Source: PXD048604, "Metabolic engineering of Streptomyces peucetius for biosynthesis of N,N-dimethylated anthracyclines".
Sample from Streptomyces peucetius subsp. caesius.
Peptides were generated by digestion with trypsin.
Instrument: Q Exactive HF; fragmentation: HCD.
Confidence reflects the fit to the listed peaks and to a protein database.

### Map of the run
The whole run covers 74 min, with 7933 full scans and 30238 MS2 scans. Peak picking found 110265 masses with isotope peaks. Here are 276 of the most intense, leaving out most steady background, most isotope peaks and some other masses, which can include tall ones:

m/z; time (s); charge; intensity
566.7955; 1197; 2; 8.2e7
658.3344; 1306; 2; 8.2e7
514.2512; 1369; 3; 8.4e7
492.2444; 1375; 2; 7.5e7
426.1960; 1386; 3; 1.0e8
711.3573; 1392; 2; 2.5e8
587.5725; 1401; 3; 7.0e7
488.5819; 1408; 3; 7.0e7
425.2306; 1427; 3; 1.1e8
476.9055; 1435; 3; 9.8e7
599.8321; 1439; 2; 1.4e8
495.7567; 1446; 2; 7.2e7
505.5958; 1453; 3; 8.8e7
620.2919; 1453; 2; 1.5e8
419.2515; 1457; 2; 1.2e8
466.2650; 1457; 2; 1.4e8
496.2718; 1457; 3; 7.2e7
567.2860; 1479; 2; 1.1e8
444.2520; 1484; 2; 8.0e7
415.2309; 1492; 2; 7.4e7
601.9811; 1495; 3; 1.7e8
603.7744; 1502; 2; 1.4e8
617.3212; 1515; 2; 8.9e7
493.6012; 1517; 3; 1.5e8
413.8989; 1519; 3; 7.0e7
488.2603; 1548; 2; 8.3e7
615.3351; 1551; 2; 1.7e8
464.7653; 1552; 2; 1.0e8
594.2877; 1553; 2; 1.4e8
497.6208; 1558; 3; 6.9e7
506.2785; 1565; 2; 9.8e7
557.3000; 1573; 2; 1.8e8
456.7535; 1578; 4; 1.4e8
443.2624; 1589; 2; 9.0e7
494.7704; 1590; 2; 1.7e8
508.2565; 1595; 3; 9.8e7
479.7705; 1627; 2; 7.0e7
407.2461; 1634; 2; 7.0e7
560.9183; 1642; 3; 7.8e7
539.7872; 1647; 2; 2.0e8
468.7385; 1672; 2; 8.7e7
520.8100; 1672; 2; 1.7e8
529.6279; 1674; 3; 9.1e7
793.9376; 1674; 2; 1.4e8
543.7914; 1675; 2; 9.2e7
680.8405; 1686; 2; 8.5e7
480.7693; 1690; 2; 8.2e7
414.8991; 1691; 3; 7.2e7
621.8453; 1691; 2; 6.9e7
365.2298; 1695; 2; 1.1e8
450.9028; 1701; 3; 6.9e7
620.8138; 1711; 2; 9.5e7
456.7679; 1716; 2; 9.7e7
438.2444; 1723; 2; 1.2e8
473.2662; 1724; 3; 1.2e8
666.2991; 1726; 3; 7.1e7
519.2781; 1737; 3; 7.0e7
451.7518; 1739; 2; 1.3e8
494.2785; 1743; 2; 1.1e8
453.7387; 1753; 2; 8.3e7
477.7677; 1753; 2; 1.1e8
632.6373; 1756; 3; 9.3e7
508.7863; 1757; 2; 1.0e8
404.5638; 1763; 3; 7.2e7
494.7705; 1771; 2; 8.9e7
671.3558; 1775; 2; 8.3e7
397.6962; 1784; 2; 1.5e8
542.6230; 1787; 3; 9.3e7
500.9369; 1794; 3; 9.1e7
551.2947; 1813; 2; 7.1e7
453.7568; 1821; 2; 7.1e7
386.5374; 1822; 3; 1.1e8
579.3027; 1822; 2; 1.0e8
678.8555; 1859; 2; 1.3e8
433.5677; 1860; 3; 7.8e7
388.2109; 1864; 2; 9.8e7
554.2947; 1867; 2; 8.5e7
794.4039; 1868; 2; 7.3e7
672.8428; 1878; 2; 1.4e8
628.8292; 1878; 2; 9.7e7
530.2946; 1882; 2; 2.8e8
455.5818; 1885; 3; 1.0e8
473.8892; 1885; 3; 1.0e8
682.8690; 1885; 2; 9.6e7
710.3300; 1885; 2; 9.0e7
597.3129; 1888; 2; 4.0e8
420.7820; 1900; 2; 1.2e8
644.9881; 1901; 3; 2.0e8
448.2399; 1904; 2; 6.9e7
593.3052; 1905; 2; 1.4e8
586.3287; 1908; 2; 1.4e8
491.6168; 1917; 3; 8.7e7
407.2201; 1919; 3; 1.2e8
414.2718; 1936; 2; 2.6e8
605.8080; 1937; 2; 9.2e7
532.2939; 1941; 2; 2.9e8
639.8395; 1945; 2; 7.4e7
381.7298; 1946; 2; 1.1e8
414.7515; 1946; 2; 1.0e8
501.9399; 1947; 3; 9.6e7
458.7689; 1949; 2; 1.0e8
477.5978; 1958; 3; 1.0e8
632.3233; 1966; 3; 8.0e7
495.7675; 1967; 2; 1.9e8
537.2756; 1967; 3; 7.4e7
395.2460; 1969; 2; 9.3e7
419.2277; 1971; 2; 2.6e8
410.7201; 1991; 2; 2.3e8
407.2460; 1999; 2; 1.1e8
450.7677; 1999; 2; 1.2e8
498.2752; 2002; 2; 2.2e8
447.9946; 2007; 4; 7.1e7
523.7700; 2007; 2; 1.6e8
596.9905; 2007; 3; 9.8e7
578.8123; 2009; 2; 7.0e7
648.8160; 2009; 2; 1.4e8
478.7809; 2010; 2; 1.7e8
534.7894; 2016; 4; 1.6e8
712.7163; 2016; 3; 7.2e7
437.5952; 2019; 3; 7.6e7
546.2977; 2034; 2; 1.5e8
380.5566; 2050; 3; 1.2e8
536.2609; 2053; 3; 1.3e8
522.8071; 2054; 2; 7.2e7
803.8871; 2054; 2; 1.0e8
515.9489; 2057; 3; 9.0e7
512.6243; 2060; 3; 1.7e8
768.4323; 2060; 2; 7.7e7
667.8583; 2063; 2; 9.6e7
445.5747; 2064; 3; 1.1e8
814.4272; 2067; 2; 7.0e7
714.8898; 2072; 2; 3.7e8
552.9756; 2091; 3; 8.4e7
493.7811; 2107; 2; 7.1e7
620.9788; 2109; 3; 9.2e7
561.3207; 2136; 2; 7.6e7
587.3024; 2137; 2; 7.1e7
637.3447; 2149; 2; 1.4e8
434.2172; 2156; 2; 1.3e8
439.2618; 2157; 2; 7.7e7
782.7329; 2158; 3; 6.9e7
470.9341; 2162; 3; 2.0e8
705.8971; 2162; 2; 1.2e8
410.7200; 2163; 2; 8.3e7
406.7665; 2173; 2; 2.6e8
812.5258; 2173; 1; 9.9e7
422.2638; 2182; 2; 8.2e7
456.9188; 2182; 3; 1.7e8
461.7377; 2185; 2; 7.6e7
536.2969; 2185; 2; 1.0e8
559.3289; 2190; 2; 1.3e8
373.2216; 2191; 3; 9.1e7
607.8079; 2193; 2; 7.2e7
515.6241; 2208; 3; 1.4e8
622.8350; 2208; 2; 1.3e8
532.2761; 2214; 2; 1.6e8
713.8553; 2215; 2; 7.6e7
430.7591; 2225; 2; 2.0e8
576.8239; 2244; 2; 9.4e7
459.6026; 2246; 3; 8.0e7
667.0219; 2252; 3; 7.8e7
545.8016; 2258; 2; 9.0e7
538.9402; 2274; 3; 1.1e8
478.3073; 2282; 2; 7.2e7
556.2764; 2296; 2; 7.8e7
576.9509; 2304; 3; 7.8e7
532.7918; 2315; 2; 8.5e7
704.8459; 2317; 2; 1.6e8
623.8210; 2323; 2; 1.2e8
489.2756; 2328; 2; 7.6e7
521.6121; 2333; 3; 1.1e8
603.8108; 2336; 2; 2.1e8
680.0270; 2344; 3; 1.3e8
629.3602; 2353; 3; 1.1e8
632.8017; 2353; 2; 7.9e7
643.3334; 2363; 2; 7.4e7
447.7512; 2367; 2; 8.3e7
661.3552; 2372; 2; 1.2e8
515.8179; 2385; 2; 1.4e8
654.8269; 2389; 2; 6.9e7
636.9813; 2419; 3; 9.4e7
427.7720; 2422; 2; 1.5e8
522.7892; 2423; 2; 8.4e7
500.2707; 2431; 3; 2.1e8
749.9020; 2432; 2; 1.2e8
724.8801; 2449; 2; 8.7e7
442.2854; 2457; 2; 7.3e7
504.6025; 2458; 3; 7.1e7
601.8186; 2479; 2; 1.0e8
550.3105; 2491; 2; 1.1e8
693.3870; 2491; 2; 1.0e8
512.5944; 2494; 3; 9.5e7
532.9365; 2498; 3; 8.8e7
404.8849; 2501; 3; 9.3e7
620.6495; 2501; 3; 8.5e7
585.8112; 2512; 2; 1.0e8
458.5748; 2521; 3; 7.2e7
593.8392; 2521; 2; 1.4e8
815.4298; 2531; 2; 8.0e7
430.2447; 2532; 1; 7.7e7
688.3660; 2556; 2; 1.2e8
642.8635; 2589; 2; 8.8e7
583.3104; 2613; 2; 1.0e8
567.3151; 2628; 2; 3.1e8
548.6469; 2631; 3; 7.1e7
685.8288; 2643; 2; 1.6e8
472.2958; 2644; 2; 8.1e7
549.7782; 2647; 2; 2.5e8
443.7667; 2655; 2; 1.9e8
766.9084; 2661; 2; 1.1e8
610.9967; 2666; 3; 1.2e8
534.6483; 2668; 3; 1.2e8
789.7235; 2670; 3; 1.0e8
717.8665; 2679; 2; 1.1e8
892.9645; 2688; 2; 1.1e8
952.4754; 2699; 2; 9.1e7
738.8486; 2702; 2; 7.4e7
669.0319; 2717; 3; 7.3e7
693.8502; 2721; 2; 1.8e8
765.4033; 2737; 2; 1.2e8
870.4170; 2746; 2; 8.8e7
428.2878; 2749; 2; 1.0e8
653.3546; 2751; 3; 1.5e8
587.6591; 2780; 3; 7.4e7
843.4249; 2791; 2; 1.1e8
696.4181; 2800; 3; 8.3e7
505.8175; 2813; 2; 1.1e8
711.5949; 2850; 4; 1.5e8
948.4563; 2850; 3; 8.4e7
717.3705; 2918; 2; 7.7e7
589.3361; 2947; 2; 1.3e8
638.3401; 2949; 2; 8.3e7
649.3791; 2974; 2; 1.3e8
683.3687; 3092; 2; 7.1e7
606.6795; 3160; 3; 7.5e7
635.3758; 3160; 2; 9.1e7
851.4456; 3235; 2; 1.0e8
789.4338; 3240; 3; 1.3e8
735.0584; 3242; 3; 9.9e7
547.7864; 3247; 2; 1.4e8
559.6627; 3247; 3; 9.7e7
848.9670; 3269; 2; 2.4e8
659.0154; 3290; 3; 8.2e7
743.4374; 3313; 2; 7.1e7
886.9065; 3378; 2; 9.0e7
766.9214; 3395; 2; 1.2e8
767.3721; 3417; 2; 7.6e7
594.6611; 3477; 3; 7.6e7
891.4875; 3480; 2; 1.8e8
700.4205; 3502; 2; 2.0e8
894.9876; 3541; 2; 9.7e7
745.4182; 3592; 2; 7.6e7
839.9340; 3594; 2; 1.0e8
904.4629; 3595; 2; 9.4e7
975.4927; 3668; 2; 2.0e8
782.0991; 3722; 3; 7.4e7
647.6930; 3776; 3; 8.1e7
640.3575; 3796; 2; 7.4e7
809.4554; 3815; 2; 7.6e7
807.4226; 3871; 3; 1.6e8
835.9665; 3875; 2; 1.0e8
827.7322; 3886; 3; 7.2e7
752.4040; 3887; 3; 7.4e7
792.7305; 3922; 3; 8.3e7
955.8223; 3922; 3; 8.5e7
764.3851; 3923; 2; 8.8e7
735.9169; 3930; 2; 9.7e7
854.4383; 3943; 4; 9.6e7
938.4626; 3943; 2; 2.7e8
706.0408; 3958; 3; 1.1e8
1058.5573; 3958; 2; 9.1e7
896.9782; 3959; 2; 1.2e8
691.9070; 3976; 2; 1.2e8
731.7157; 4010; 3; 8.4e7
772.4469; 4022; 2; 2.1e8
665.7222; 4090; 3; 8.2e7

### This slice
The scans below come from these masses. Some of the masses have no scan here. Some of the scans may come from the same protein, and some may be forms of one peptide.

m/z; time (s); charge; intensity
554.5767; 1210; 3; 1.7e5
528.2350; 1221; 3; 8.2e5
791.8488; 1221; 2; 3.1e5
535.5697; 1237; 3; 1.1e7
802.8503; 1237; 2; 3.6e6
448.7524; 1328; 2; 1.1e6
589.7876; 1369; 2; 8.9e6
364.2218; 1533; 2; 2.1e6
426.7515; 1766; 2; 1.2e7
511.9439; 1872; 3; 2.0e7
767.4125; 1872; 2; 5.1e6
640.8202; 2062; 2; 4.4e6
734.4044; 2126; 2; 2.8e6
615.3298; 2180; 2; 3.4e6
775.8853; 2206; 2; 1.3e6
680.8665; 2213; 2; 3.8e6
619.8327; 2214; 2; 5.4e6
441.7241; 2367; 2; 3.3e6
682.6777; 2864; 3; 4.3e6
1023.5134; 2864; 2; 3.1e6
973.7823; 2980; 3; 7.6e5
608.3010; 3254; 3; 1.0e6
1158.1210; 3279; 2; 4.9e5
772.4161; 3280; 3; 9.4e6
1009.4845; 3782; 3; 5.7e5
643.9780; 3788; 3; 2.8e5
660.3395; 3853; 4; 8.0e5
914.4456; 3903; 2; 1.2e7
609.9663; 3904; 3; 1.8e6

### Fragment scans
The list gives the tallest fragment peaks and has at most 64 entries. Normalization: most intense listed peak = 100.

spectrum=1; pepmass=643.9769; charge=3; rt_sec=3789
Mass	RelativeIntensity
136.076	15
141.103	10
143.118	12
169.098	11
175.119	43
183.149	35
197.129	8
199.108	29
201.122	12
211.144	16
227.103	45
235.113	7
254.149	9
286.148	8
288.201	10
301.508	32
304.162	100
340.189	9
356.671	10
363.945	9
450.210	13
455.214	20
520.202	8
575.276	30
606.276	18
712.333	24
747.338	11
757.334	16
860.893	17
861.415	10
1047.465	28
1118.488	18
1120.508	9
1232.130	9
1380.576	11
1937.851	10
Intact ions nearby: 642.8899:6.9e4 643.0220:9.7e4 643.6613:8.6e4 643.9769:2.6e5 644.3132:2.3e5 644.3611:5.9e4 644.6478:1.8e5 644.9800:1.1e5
Best hit: LPPELDFAGMFHGVDER, probability 99%
Source protein: M20/M25/M40 family metallo-hydrolase (OGH68_07065, A0ABY6I5I4)
Explained peaks:
ion	m/z
y1 +R	175.12
y2 +E	304.16
y5 +GVD	575.28
y6 +H	712.33
y6^2	356.67
y9 +GMF	1047.47
y10 +A	1118.49
y12 +DF	1380.58
y13^2 +L	747.34
y16^3 +PPE	606.28
b2 +LP	211.14
y2-H2O	286.15
a2	183.15
PE-CO internal	199.11
PE internal	227.10
PELD internal	455.21

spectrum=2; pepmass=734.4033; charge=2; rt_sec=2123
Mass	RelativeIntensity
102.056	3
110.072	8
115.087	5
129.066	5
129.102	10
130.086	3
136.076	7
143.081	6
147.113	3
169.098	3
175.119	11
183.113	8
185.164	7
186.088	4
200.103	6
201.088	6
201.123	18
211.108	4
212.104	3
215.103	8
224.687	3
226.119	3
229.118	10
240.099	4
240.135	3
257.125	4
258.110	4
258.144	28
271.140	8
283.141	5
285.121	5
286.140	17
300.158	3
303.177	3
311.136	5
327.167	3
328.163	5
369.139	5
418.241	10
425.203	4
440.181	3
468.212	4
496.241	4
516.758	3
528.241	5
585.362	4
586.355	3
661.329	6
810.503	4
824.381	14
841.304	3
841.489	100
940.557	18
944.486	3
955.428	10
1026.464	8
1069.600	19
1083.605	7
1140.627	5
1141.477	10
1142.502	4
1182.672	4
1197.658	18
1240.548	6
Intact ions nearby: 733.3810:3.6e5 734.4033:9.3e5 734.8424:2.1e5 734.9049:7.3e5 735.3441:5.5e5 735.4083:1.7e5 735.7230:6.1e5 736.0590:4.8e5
Best hit: AAQGAEVPASALVQR, probability 99%
Explained peaks:
ion	m/z
y1 +R	175.12
y2 +Q	303.18
y8	841.49
y9 +V	940.56
y10 +E	1069.60
y11 +A	1140.63
y12 +G	1197.66
b2 +AA	143.08
b3 +Q	271.14
b4 +G	328.16
b6 +AE	528.24
b4-NH3	311.14
a2	115.09
GA internal	129.07
PA internal	169.10
QG internal	186.09
AQ internal	200.10
AE internal	201.09
EV-CO internal	201.12
EV-H2O internal	211.11
EV internal	229.12
GAE-H2O internal	240.10
AQG internal	257.13
GAE internal	258.11
PASA internal	327.17
imm. E	102.06

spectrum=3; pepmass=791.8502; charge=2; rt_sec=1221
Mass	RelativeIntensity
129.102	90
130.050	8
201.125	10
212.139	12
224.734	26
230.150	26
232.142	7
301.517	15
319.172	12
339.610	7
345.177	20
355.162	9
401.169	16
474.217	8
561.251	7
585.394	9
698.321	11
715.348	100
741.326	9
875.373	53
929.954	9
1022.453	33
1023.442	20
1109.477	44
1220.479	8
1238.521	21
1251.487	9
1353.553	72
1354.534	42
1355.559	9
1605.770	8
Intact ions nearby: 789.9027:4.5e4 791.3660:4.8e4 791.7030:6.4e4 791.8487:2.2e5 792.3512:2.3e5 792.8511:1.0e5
Best hit: TKDESFC[Carbamidomethyl]PNNASGR, probability 99%
Explained peaks:
ion	m/z
y2 +GR	232.14
y3 +S	319.17
y7	715.35
y8 +C[Carbamidomethyl]	875.37
y9 +F	1022.45
y10 +S	1109.48
y11 +E	1238.52
y12 +D	1353.55
y13^2 +K	741.33
b2 +TK	230.15
b3 +D	345.18
b4 +E	474.22
b5 +S	561.25
y7-NH3	698.32
b2-H2O	212.14

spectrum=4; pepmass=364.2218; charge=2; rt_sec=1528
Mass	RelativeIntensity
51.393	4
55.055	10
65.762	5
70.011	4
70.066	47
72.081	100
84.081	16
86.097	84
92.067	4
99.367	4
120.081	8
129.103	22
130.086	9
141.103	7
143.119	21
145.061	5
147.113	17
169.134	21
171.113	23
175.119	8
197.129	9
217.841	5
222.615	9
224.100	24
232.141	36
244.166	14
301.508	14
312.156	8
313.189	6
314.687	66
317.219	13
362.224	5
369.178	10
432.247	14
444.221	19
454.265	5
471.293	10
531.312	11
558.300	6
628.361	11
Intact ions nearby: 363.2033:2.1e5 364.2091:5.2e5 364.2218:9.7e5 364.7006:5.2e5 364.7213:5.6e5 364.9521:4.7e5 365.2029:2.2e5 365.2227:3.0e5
Best hit: VPVDGLK, probability 99%
Source protein: M20/M25/M40 family metallo-hydrolase (OGH68_07065, A0ABY6I5I4)
Explained peaks:
ion	m/z
y1 +K	147.11
y3 +GL	317.22
y4 +D	432.25
y5 +V	531.31
y6 +P	628.36
y6^2	314.69
b2 +VP	197.13
y1-H2O	129.10
y1-NH3	130.09
a2	169.13
GL-CO internal	143.12
GL internal	171.11
PVD internal	312.16
PVDG internal	369.18
imm. P	70.07
imm. V	72.08
imm. K-NH3	84.08
imm. L/I	86.10

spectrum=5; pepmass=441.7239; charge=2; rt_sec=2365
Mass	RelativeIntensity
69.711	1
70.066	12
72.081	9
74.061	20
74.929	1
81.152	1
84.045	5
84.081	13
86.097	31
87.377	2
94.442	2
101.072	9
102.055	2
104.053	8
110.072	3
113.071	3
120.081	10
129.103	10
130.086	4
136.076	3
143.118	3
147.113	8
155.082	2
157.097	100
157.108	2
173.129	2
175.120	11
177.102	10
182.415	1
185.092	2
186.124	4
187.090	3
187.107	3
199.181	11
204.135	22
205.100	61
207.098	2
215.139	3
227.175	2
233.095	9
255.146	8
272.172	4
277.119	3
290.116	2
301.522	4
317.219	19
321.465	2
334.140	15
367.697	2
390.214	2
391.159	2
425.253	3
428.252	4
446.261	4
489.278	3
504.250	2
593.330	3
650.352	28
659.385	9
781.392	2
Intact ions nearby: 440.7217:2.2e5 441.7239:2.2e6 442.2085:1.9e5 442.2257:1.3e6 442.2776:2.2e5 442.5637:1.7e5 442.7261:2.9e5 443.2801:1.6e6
Best hit: TMGFELGK, probability 99%
Explained peaks:
ion	m/z
y1 +K	147.11
y2 +G	204.14
y3 +L	317.22
y4 +E	446.26
y5 +F	593.33
y6 +G	650.35
y7 +M	781.39
b2 +TM	233.10
b3 +G	290.12
y1-H2O	129.10
y1-NH3	130.09
y2-H2O	186.12
y2-NH3	187.11
y4-H2O	428.25
a1	74.06
a2	205.10
FE internal	277.12
GFE internal	334.14
imm. E-H2O	84.05
imm. K-NH3	84.08
imm. L/I	86.10
imm. E	102.06
imm. M	104.05
imm. F	120.08

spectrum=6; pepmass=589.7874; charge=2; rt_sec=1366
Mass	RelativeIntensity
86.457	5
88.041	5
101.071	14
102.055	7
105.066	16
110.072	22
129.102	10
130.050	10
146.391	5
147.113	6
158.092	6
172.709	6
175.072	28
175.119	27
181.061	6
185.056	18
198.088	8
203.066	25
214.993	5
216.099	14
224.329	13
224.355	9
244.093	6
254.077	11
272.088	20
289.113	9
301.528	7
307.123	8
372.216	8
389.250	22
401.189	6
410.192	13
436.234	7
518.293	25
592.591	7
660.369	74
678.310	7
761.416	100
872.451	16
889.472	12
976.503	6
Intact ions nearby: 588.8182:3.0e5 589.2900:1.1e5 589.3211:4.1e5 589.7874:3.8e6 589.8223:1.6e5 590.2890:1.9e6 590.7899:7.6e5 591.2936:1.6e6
Best hit: DSSQTAAETLR, probability 99%
Explained peaks:
ion	m/z
y1 +R	175.12
y3 +TL	389.25
y4 +E	518.29
y6 +AA	660.37
y7 +T	761.42
y8 +Q	889.47
y9 +S	976.50
b2 +DS	203.07
y1-NH3	158.09
y8-NH3	872.45
y8-H2O^2	436.23
b2-H2O	185.06
b3-H2O	272.09
a1	88.04
a2	175.07
SQ-H2O internal	198.09
SQ internal	216.10
imm. Q	101.07
imm. E	102.06

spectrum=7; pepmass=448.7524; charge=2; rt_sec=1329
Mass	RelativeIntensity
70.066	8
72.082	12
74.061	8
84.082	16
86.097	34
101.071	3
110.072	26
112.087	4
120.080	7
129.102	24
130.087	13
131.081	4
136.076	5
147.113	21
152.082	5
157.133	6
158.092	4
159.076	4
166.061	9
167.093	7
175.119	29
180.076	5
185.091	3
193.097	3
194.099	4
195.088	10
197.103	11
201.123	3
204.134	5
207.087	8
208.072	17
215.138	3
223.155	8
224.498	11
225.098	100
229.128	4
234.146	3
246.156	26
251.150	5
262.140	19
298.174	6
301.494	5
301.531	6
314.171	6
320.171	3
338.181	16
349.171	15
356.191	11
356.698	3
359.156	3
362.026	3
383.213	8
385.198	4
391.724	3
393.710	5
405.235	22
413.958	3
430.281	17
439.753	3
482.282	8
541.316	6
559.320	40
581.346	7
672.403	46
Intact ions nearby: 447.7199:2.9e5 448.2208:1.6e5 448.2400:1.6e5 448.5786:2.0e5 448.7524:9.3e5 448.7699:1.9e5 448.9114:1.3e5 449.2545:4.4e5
Best hit: SHIEALAR, probability 99%
Explained peaks:
ion	m/z
y1 +R	175.12
y2 +A	246.16
y4 +AL	430.28
y5 +E	559.32
y6 +I	672.40
y7^2 +H	405.24
b2 +SH	225.10
b3 +I	338.18
y1-NH3	158.09
y2-NH3	229.13
b2-H2O	207.09
b3-H2O	320.17
a2	197.10
HI-CO internal	223.16
HI internal	251.15
IEA internal	314.17
imm. L/I	86.10
imm. H	110.07
imm. R-NH3	112.09

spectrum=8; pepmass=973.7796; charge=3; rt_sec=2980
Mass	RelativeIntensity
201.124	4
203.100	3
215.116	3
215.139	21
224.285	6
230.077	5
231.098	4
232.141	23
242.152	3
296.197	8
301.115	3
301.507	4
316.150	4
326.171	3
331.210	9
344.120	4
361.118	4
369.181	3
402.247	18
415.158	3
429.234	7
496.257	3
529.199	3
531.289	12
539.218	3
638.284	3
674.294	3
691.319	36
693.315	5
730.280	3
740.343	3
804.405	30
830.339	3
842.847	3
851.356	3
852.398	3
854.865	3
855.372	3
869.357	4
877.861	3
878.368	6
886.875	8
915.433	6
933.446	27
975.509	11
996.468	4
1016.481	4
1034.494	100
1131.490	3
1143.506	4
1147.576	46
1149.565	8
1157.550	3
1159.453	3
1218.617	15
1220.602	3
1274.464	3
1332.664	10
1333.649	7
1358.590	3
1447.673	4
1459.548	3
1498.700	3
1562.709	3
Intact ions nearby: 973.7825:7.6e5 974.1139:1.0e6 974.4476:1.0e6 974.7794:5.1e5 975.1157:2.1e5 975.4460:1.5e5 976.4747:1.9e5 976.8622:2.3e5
Best hit: LTVDGTAGHGSM[Oxidation]TNNDNAITELC[Carbamidomethyl]EAVGR, probability 99%
Source protein: M20/M25/M40 family metallo-hydrolase (OGH68_07065, A0ABY6I5I4)
Explained peaks:
ion	m/z
y2 +GR	232.14
y3 +V	331.21
y4 +A	402.25
y5 +E	531.29
y6 +C[Carbamidomethyl]	691.32
y7 +L	804.41
y8 +E	933.45
y9 +T	1034.49
y10 +I	1147.58
y11 +A	1218.62
y12 +N	1332.66
y13 +D	1447.67
y21^2	1131.49
b2 +LT	215.14
b4 +VD	429.23
b11	996.47
b12 +M[Oxidation]	1143.51
b14 +TN	1358.59
b17^2 +NDN	851.36
b18^2 +A	886.88
y2-NH3	215.12
y6-NH3	674.29
y8-H2O	915.43
y9-H2O	1016.48
b3-H2O	296.20
b17-NH3^2	842.85
b18-H2O^2	877.86
b18-NH3^2	878.37
TV internal	201.12
TE-CO internal	203.10
ND internal	230.08
TE internal	231.10
DNA internal	301.12
TVD internal	316.15
NND internal	344.12
C[Carbamidomethyl]EA internal	361.12
NDNA internal	415.16

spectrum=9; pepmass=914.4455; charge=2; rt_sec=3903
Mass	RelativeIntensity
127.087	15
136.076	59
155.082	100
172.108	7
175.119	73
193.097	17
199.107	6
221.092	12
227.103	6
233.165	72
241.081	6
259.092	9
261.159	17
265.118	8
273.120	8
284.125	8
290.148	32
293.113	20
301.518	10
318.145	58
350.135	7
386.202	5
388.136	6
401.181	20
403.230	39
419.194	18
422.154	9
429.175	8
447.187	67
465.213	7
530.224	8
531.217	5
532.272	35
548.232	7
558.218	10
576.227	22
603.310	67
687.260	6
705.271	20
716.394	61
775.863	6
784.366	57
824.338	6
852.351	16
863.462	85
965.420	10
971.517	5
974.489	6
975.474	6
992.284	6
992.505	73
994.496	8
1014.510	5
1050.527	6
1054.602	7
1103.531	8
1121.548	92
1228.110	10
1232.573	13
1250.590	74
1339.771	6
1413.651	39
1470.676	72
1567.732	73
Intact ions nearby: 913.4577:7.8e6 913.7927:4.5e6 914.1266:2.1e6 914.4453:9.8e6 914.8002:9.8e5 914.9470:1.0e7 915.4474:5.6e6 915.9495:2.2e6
Best hit: FLPGYEEEFLAELDR, probability 99%
Source protein: M20/M25/M40 family metallo-hydrolase (OGH68_07065, A0ABY6I5I4)
Explained peaks:
ion	m/z
y1 +R	175.12
y2 +D	290.15
y3 +L	403.23
y4 +E	532.27
y5 +A	603.31
y6 +L	716.39
y7 +F	863.46
y8 +E	992.51
y9 +E	1121.55
y10 +E	1250.59
y11 +Y	1413.65
y12 +G	1470.68
y13 +P	1567.73
y13^2	784.37
b2 +FL	261.16
b8	965.42
y2-NH3	273.12
y3-NH3	386.20
y8-H2O	974.49
y8-NH3	975.47
y9-H2O	1103.53
y10-H2O	1232.57
a2	233.17
PG-CO internal	127.09
PG internal	155.08
GY-CO internal	193.10
GY internal	221.09
EE-H2O internal	241.08
EE internal	259.09
YE-CO internal	265.12
YE internal	293.11
PGY internal	318.15
GYE internal	350.14
EEE internal	388.14
YEE internal	422.15
PGYE internal	447.19
PGYEE internal	576.23
PGYEEE internal	705.27
imm. Y	136.08

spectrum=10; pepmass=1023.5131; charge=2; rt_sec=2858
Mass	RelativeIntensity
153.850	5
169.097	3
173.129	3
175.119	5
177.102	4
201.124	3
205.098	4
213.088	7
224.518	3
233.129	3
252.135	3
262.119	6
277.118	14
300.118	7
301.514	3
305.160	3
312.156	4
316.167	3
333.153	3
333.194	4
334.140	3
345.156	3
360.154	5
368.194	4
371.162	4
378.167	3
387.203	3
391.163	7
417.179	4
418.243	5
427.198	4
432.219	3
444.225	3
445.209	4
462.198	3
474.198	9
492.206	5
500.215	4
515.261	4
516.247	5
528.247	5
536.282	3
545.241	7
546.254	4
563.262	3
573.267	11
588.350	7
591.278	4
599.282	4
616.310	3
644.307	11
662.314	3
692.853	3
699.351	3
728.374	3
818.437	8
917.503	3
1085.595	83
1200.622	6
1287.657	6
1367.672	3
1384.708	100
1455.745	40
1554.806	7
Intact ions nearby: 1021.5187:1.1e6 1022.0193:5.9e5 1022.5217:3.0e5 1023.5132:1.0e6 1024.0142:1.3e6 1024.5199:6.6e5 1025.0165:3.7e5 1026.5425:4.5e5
Best hit: GGFETVAPSDPAVTEAVAATR, probability 99%
Explained peaks:
ion	m/z
y1 +R	175.12
y4 +AAT	418.24
y6 +AV	588.35
y8 +TE	818.44
y9 +V	917.50
y11 +PA	1085.60
y12 +D	1200.62
y13 +S	1287.66
y14 +P	1384.71
y14^2	692.85
y15 +A	1455.75
y15^2	728.37
y16 +V	1554.81
b3 +GGF	262.12
b4 +E	391.16
b5 +T	492.21
b6 +V	591.28
b7 +A	662.31
y14-NH3	1367.67
b5-H2O	474.20
b6-H2O	573.27
b7-H2O	644.31
AP internal	169.10
TV-CO internal	173.13
GF-CO internal	177.10
TV internal	201.12
GF internal	205.10
DP internal	213.09
FE internal	277.12
PSD internal	300.12
GFE internal	334.14
FET-H2O internal	360.15
FET internal	378.17

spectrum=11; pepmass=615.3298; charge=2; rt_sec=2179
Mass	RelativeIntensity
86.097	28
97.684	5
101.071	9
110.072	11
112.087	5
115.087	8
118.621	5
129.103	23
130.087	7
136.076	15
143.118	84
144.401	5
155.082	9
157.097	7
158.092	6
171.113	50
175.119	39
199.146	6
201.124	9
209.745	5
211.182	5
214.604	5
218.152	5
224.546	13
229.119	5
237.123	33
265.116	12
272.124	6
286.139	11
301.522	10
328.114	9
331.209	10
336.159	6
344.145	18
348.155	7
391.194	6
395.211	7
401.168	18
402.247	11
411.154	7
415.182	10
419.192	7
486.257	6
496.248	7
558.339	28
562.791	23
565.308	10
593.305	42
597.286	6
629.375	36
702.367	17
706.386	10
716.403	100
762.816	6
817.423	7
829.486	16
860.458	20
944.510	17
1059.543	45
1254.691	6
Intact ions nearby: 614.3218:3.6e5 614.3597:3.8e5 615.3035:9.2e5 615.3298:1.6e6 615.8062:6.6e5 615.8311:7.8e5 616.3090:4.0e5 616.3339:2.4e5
Best hit: AVDDLSAGVAGVR, probability 99%
Explained peaks:
ion	m/z
y1 +R	175.12
y3 +GV	331.21
y4 +A	402.25
y6 +GV	558.34
y7 +A	629.38
y8 +S	716.40
y9 +L	829.49
y10 +D	944.51
y11 +D	1059.54
b2 +AV	171.11
b3 +D	286.14
b4 +D	401.17
y1-NH3	158.09
b5-H2O	496.25
a2	143.12
GV-CO internal	129.10
GV internal	157.10
LS internal	201.12
DL internal	229.12
DDL internal	344.15
imm. L/I	86.10
imm. R-NH3	112.09

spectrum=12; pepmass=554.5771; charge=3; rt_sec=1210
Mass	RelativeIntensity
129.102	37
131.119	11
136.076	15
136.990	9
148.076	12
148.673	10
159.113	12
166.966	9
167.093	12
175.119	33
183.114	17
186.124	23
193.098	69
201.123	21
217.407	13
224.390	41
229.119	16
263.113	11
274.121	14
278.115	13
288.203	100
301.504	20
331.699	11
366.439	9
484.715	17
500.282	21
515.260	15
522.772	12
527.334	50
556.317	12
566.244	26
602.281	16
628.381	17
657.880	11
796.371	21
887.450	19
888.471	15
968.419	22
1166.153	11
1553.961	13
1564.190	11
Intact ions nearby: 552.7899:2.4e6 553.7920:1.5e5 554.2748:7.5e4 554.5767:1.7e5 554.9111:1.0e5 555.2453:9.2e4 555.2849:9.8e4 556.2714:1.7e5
Best hit: IDTSNYGDH[Carbamidomethyl]SGPGER, probability 75%
Source protein: M20/M25/M40 family metallo-hydrolase (OGH68_07065, A0ABY6I5I4), if the peptide is right
Explained peaks:
ion	m/z
y1 +R	175.12
y5	515.26
y6 +S	602.28
y7 +H[Carbamidomethyl]	796.37
y9 +GD	968.42
y9^2	484.72
y10^2 +Y	566.24
b2 +ID	229.12
a2	201.12
imm. Y	136.08

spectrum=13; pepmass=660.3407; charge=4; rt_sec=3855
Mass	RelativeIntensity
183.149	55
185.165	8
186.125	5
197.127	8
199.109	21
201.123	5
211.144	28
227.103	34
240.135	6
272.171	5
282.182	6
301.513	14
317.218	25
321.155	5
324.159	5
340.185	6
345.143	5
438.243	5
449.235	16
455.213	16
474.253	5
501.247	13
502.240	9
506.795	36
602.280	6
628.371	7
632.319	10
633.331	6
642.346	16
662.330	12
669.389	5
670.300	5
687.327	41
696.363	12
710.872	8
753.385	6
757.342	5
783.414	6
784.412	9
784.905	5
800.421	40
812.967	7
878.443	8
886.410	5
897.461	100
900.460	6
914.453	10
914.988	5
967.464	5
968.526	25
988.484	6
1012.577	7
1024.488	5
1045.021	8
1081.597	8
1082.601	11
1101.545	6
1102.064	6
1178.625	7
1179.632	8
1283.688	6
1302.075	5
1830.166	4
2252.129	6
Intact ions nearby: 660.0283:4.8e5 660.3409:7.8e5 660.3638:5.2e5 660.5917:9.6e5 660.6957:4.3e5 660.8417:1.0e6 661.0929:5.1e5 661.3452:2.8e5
Compared with scan 1, the neutral mass is about 708.42 Da heavier. Recurring here: scan 1's b2. Shifted by that mass, divided by the ion's charge: scan 1's y2 to 1012.58 (y9 here), y5 to 1283.69 (y12 here), y6^2 to 710.87 (y13^2 here), y13^2 to 1101.55 (y20^2 here).
Best hit: LPPELDFAGMFHGVDERVPVDGLK, probability 90%
Source protein: M20/M25/M40 family metallo-hydrolase (OGH68_07065, A0ABY6I5I4)
Explained peaks:
ion	m/z
y3 +GLK	317.22
y6 +PVD	628.37
y9 +ERV	1012.58
y9^2	506.80
y12 +GVD	1283.69
y12^2	642.35
y13^2 +H	710.87
y13^3	474.25
y14^2 +F	784.41
y16^2 +GM	878.44
y19^2 +DFA	1045.02
y20^2 +L	1101.55
b2 +LP	211.14
a2	183.15
PEL internal	340.19
PELD internal	455.21
PELDF internal	602.28

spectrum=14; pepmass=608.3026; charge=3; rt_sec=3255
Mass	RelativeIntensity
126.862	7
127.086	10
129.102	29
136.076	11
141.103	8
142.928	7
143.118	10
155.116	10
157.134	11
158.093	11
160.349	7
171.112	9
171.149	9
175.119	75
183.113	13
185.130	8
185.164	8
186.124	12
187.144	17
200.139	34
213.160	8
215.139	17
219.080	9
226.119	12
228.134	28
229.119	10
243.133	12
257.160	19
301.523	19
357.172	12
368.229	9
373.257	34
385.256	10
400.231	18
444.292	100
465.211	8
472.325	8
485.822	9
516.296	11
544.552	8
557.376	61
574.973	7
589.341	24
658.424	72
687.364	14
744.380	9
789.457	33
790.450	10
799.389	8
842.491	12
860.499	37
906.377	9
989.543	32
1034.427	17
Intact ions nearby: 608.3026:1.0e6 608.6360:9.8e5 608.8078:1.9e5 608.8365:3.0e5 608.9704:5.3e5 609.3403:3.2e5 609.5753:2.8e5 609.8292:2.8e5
Best hit: GAVDMKDMDAMTLAVVR, probability 99%
Source protein: M20/M25/M40 family metallo-hydrolase (OGH68_07065, A0ABY6I5I4)
Explained peaks:
ion	m/z
y1 +R	175.12
y3 +VV	373.26
y4 +A	444.29
y5 +L	557.38
y6 +T	658.42
y7 +M	789.46
y8 +A	860.50
b3 +GAV	228.13
b10	1034.43
y1-NH3	158.09
y2-NH3	257.16
y8-H2O	842.49
a3	200.14
AV-CO internal	143.12
LA-CO internal	157.13
AV internal	171.11
LA internal	185.13
TL-CO internal	187.14
TL internal	215.14

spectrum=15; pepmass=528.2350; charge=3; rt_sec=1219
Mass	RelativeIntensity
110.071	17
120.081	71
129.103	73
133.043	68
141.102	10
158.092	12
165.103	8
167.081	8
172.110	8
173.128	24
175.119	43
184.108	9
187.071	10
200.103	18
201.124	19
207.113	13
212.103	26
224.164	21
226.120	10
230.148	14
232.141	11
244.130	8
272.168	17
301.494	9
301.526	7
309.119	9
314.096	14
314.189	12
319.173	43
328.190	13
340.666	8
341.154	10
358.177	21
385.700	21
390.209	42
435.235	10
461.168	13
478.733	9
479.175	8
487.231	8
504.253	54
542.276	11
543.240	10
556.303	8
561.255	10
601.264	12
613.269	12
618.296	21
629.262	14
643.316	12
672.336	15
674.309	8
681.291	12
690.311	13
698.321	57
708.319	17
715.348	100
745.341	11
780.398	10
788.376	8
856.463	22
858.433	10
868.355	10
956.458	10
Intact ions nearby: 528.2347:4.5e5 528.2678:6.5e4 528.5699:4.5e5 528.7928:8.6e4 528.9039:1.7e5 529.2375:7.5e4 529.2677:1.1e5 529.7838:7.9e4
Same neutral mass as scan 3, in a different charge state and at about the same time. The peaks in common include that scan's b2, b5, y2, y3 and y7.
Best hit: TKDESFC[Carbamidomethyl]PNNASGR, probability 98%
Explained peaks:
ion	m/z
y1 +R	175.12
y2 +G	232.14
y3 +S	319.17
y4 +A	390.21
y5 +N	504.25
y6 +N	618.30
y7 +P	715.35
y7^2	358.18
b2 +TK	230.15
b5 +DES	561.26
b6 +F	708.32
b7 +C[Carbamidomethyl]	868.36
y1-NH3	158.09
y5-NH3	487.23
y6-NH3	601.26
y7-NH3	698.32
b5-H2O	543.24
b6-H2O	690.31
PN-CO internal	184.11
PN internal	212.10
KD internal	244.13
DESF internal	479.18
imm. F	120.08
imm. C(cam)	133.04

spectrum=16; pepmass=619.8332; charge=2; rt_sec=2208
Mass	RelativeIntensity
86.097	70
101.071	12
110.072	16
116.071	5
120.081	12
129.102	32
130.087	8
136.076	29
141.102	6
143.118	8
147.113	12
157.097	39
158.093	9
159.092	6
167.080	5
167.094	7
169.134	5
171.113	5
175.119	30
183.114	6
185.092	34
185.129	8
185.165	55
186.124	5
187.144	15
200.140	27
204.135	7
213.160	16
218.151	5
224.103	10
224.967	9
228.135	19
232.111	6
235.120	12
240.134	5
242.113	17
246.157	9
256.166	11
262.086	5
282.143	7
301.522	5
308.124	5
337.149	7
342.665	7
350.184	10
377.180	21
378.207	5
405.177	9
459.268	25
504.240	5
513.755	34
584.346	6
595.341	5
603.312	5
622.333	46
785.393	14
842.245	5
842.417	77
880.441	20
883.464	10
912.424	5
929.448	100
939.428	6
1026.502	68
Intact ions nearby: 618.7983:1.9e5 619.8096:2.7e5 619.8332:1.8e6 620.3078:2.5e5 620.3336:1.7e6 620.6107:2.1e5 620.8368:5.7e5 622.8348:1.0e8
Best hit: IVPSGYYGNLR, probability 99%
Explained peaks:
ion	m/z
y1 +R	175.12
y4 +GNL	459.27
y5 +Y	622.33
y6 +Y	785.39
y7 +G	842.42
y8 +S	929.45
y9 +P	1026.50
y9^2	513.76
b2 +IV	213.16
y1-NH3	158.09
y8-NH3	912.42
a2	185.17
PS-CO internal	157.10
PS-H2O internal	167.08
PS internal	185.09
NL-CO internal	200.14
PSG-H2O internal	224.10
NL internal	228.14
PSG internal	242.11
SGY internal	308.12
PSGY internal	405.18
imm. L/I	86.10
imm. Y	136.08

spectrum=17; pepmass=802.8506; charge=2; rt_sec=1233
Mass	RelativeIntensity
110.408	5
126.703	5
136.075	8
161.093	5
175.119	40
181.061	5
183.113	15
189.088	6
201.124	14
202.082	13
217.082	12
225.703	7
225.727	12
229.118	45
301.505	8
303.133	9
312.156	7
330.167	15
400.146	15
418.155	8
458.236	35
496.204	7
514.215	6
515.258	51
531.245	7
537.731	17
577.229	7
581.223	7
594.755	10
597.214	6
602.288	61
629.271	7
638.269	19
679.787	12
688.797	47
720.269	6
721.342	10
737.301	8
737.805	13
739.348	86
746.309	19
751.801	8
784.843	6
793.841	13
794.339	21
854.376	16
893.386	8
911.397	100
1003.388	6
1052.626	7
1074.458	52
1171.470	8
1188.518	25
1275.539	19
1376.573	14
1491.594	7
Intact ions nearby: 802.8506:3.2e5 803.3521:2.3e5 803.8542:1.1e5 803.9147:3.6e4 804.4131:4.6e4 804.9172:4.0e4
Best hit: IDTSNYGDHSGPGER, probability 99%
Source protein: M20/M25/M40 family metallo-hydrolase (OGH68_07065, A0ABY6I5I4)
Explained peaks:
ion	m/z
y1 +R	175.12
y4 +PGE	458.24
y5 +G	515.26
y6 +S	602.29
y7 +H	739.35
y8 +D	854.38
y9 +G	911.40
y10 +Y	1074.46
y10^2	537.73
y11 +N	1188.52
y11^2	594.76
y12 +S	1275.54
y12^2	638.27
y13 +T	1376.57
y13^2	688.80
y14 +D	1491.59
y14^2	746.31
b2 +ID	229.12
b3 +T	330.17
b5 +SN	531.25
y7-H2O	721.34
y9-H2O	893.39
y11-NH3	1171.47
y12-H2O^2	629.27
y13-H2O^2	679.79
y14-H2O^2	737.30
y14-NH3^2	737.81
b3-H2O	312.16
b5-NH3	514.22
a2	201.12
parent-H2O^2	793.84
parent-NH3^2	794.34
TS-CO internal	161.09
TS internal	189.09
SN internal	202.08
DT internal	217.08
DTSN internal	418.16
imm. Y	136.08

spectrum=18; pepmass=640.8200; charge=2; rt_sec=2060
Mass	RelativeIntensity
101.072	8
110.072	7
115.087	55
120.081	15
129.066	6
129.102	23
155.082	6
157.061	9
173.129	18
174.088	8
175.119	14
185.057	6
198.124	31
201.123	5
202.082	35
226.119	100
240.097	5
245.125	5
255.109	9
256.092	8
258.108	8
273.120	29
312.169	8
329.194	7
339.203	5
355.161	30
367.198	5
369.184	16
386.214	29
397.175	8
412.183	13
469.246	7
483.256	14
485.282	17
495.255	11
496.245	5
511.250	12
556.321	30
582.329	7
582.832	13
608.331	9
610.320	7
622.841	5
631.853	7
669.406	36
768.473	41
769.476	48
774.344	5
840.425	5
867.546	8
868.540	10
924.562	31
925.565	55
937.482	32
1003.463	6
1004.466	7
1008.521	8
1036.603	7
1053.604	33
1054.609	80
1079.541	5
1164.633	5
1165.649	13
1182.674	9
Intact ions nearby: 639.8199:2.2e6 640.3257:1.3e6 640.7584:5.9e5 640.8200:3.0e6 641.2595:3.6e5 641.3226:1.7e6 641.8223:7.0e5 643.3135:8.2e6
Best hit: NSAAPTMLGAGYK, probability 99%
Source protein: M20/M25/M40 family metallo-hydrolase (OGH68_07065, A0ABY6I5I4)
Explained peaks:
ion	m/z
y3 +GYK	367.20
y5 +GA	495.26
y6 +L	608.33
y8 +TM	840.43
y9 +P	937.48
y9^2	469.25
y10 +A	1008.52
y11 +A	1079.54
b2 +NS	202.08
b3 +A	273.12
y1-H2O	129.10
y10-NH3^2	496.25
b2-NH3	185.06
b3-H2O	255.11
b3-NH3	256.09
a2	174.09
a3	245.13

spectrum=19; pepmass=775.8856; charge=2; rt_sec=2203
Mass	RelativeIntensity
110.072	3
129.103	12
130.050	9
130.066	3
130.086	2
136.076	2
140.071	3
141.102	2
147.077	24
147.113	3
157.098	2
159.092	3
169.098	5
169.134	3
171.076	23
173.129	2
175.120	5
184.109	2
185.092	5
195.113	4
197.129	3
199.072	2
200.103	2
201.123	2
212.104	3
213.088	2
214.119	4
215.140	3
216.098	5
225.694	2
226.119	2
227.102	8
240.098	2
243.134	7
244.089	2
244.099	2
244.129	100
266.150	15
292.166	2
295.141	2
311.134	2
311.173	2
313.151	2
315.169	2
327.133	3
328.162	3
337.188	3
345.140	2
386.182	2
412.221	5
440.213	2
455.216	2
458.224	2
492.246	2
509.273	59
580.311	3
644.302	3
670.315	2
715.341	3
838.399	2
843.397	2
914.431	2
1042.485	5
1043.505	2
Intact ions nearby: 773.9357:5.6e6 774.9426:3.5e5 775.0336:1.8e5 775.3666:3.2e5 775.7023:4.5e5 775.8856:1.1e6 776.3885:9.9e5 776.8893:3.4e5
Best hit: LESQWAQQAPPAPQ, probability 99%
Explained peaks:
ion	m/z
y1 +Q	147.08
y2 +P	244.13
y3 +A	315.17
y4 +P	412.22
y5 +P	509.27
y6 +A	580.31
b2 +LE	243.13
b4 +SQ	458.22
b5 +W	644.30
b6 +A	715.34
b7 +Q	843.40
b9 +QA	1042.49
y1-NH3	130.05
y2-H2O	226.12
y2-NH3	227.10
y5-NH3	492.25
b4-H2O	440.21
a2	215.14
AP-CO internal	141.10
AP internal	169.10
PP internal	195.11
AQ internal	200.10
SQ internal	216.10
APP internal	266.15
ESQ-H2O internal	327.13
AQQ internal	328.16
APPA internal	337.19
ESQ internal	345.14
QWA internal	386.18
imm. W	159.09

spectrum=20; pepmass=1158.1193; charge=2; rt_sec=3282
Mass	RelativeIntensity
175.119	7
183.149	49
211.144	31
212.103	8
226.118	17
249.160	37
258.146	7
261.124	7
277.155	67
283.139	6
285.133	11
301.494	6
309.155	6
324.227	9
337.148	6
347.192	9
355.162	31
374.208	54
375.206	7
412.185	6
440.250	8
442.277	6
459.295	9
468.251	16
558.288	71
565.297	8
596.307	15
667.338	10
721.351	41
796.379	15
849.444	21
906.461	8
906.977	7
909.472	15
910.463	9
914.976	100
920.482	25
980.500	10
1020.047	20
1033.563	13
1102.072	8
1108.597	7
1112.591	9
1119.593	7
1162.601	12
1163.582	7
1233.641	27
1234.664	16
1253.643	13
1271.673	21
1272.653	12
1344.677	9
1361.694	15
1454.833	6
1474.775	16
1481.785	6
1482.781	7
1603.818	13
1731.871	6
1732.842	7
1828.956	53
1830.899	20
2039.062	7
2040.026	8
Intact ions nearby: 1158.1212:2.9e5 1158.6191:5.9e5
Best hit: LYPLPGAELQAEIAKYPNAEK, probability 99%
Explained peaks:
ion	m/z
y3 +AEK	347.19
y5 +PN	558.29
y6 +Y	721.35
y7 +K	849.44
y8 +A	920.48
y9 +I	1033.56
y10 +E	1162.60
y11 +A	1233.64
y12 +Q	1361.69
y13 +L	1474.78
y14 +E	1603.82
y16 +GA	1731.87
y17 +P	1828.96
y17^2	914.98
y19 +PL	2039.06
y19^2	1020.05
b2 +LY	277.16
b3 +P	374.21
y2-H2O	258.15
y12-NH3	1344.68
y17-NH3^2	906.46
a2	249.16
PL-CO internal	183.15
PL internal	211.14
PN internal	212.10
PGA internal	226.12
YP internal	261.12
PNA internal	283.14
PGAE internal	355.16
PNAE internal	412.19
PLPGAE internal	565.30
PGAELQ internal	596.31

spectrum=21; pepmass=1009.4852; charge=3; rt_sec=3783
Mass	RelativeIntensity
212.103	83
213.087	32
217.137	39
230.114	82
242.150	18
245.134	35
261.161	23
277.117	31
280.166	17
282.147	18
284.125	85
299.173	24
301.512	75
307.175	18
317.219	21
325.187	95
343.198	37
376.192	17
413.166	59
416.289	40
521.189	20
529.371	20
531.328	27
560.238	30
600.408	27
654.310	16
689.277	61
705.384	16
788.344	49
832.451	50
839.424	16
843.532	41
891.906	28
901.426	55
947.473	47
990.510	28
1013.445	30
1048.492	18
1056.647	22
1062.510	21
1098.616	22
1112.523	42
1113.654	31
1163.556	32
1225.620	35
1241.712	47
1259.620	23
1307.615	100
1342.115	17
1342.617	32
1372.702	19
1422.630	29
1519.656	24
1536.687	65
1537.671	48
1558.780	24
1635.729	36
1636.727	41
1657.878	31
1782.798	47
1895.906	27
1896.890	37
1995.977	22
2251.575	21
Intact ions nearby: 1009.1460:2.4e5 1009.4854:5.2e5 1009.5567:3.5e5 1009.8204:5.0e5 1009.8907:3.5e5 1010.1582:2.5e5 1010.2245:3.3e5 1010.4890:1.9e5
Best hit: QTLPADEFEVLFVNDGSTDDTAERLDK at M+1, probability 99%
Explained peaks:
ion	m/z
y4	531.33
y7 +TAE	832.45
y8 +D	947.47
y9 +D	1062.51
y10 +T	1163.56
y12 +GS	1307.62
y12^2	654.31
y13 +D	1422.63
y14 +N	1536.69
y15 +V	1635.73
y16 +F	1782.80
y16^2	891.91
y17 +L	1895.91
y24^2	1342.12
b2 +QT	230.11
b3 +L	343.20
y14-NH3	1519.66
b2-H2O	212.10
b2-NH3	213.09
b3-H2O	325.19
b9-H2O	1013.45
b10-H2O	1112.52
b11-H2O	1225.62
b12-H2O	1372.70
LF internal	261.16
EF internal	277.12
PAD internal	284.13
PADE internal	413.17
DEFE internal	521.19
PADEF internal	560.24
PADEFE internal	689.28
y24^2 13C	1342.62
y15 13C	1636.73

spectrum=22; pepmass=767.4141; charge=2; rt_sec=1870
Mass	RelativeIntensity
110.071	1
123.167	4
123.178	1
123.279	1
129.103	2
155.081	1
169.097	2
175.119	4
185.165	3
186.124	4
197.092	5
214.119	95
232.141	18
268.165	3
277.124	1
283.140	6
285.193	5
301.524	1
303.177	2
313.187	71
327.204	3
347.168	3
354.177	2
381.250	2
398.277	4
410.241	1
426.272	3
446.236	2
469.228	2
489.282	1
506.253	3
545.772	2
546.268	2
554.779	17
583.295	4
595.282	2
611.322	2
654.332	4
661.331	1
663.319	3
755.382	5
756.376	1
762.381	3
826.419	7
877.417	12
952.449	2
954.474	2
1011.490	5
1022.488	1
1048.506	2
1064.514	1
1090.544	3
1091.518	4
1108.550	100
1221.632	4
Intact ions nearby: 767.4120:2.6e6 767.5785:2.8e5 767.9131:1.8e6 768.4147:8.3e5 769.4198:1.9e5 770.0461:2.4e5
Best hit: VNVIPGQATAHVDGR, probability 99%
Source protein: M20/M25/M40 family metallo-hydrolase (OGH68_07065, A0ABY6I5I4)
Explained peaks:
ion	m/z
y1 +R	175.12
y2 +G	232.14
y3 +D	347.17
y4 +V	446.24
y5 +H	583.30
y6 +A	654.33
y7 +T	755.38
y8 +A	826.42
y9 +Q	954.47
y10 +G	1011.49
y10^2	506.25
y11 +P	1108.55
y11^2	554.78
y12 +I	1221.63
y12^2	611.32
b2 +VN	214.12
b3 +V	313.19
b4 +I	426.27
y9-NH3^2	469.23
y11-H2O	1090.54
y11-NH3	1091.52
y11-H2O^2	545.77
y11-NH3^2	546.27
b2-NH3	197.09
a2	186.12
a3	285.19
a4	398.28
PG internal	155.08
IPG internal	268.17
PGQ internal	283.14
NVI internal	327.20
PGQA internal	354.18
imm. H	110.07

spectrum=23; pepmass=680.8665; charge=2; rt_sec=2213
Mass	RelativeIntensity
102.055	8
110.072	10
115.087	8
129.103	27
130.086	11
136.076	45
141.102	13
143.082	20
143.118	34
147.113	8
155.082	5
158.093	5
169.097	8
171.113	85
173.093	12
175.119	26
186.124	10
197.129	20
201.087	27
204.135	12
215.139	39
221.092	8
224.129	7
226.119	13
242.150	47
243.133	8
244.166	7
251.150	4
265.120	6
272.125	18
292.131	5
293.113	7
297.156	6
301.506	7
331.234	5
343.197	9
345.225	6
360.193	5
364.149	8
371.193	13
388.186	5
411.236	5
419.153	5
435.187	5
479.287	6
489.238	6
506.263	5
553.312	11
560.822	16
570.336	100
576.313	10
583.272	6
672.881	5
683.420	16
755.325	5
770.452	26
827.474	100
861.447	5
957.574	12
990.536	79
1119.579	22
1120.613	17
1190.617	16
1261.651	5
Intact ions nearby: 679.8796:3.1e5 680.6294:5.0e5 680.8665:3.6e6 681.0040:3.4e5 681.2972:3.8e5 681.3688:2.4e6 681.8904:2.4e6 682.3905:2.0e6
Best hit: VAAEYGSLPQAVR, probability 99%
Explained peaks:
ion	m/z
y1 +R	175.12
y3 +AV	345.23
y5 +PQ	570.34
y6 +L	683.42
y7 +S	770.45
y8 +G	827.47
y9 +Y	990.54
y10 +E	1119.58
y11 +A	1190.62
y12 +A	1261.65
b2 +VA	171.11
b3 +A	242.15
b4 +E	371.19
y1-NH3	158.09
y5-NH3	553.31
a2	143.12
a4	343.20
AA-CO internal	115.09
AA internal	143.08
AE-CO internal	173.09
AE internal	201.09
YG internal	221.09
PQ internal	226.12
EY-CO internal	265.12
AAE internal	272.13
EY internal	293.11
PQA internal	297.16
AEY internal	364.15
AAEY internal	435.19
imm. E	102.06
imm. Y	136.08

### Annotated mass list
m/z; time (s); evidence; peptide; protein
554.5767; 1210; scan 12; IDTSNYGDH[Carbamidomethyl]SGPGER (uncertain); M20/M25/M40 family metallo-hydrolase (A0ABY6I5I4), if the peptide is right
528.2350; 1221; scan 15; TKDESFC[Carbamidomethyl]PNNASGR; -
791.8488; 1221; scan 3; TKDESFC[Carbamidomethyl]PNNASGR; -
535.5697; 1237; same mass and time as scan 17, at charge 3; IDTSNYGDHSGPGER; M20/M25/M40 family metallo-hydrolase (A0ABY6I5I4)
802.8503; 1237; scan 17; IDTSNYGDHSGPGER; M20/M25/M40 family metallo-hydrolase (A0ABY6I5I4)
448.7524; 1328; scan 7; SHIEALAR; -
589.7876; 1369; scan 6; DSSQTAAETLR; -
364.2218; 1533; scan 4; VPVDGLK; M20/M25/M40 family metallo-hydrolase (A0ABY6I5I4)
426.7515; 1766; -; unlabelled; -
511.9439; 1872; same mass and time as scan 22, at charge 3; VNVIPGQATAHVDGR; M20/M25/M40 family metallo-hydrolase (A0ABY6I5I4)
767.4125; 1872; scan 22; VNVIPGQATAHVDGR; M20/M25/M40 family metallo-hydrolase (A0ABY6I5I4)
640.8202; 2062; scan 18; NSAAPTMLGAGYK; M20/M25/M40 family metallo-hydrolase (A0ABY6I5I4)
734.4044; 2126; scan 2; AAQGAEVPASALVQR; -
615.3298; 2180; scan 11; AVDDLSAGVAGVR; -
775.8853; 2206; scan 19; LESQWAQQAPPAPQ; -
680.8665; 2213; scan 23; VAAEYGSLPQAVR; -
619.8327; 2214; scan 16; IVPSGYYGNLR; -
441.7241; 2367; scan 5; TMGFELGK; -
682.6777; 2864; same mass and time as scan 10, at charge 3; GGFETVAPSDPAVTEAVAATR; -
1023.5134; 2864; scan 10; GGFETVAPSDPAVTEAVAATR; -
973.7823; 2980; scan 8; LTVDGTAGHGSM[Oxidation]TNNDNAITELC[Carbamidomethyl]EAVGR; M20/M25/M40 family metallo-hydrolase (A0ABY6I5I4)
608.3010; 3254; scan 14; GAVDMKDMDAMTLAVVR; M20/M25/M40 family metallo-hydrolase (A0ABY6I5I4)
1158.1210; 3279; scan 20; LYPLPGAELQAEIAKYPNAEK; -
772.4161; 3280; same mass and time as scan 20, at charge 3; LYPLPGAELQAEIAKYPNAEK; -
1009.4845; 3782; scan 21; QTLPADEFEVLFVNDGSTDDTAERLDK at M+1; -
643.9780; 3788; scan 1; LPPELDFAGMFHGVDER; M20/M25/M40 family metallo-hydrolase (A0ABY6I5I4)
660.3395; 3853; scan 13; LPPELDFAGMFHGVDERVPVDGLK; M20/M25/M40 family metallo-hydrolase (A0ABY6I5I4)
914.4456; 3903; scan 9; FLPGYEEEFLAELDR; M20/M25/M40 family metallo-hydrolase (A0ABY6I5I4)
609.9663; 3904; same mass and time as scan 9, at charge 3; FLPGYEEEFLAELDR; M20/M25/M40 family metallo-hydrolase (A0ABY6I5I4)

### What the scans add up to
- Scans 1, 4, 8, 9, 13, 14, 17, 18 and 22: 9 peptides of M20/M25/M40 family metallo-hydrolase (OGH68_07065, A0ABY6I5I4). These scans cover residues 26-40, 117-133, 211-238, 292-334 and 405-428 of its 441 residues. Scan 12 may belong here too.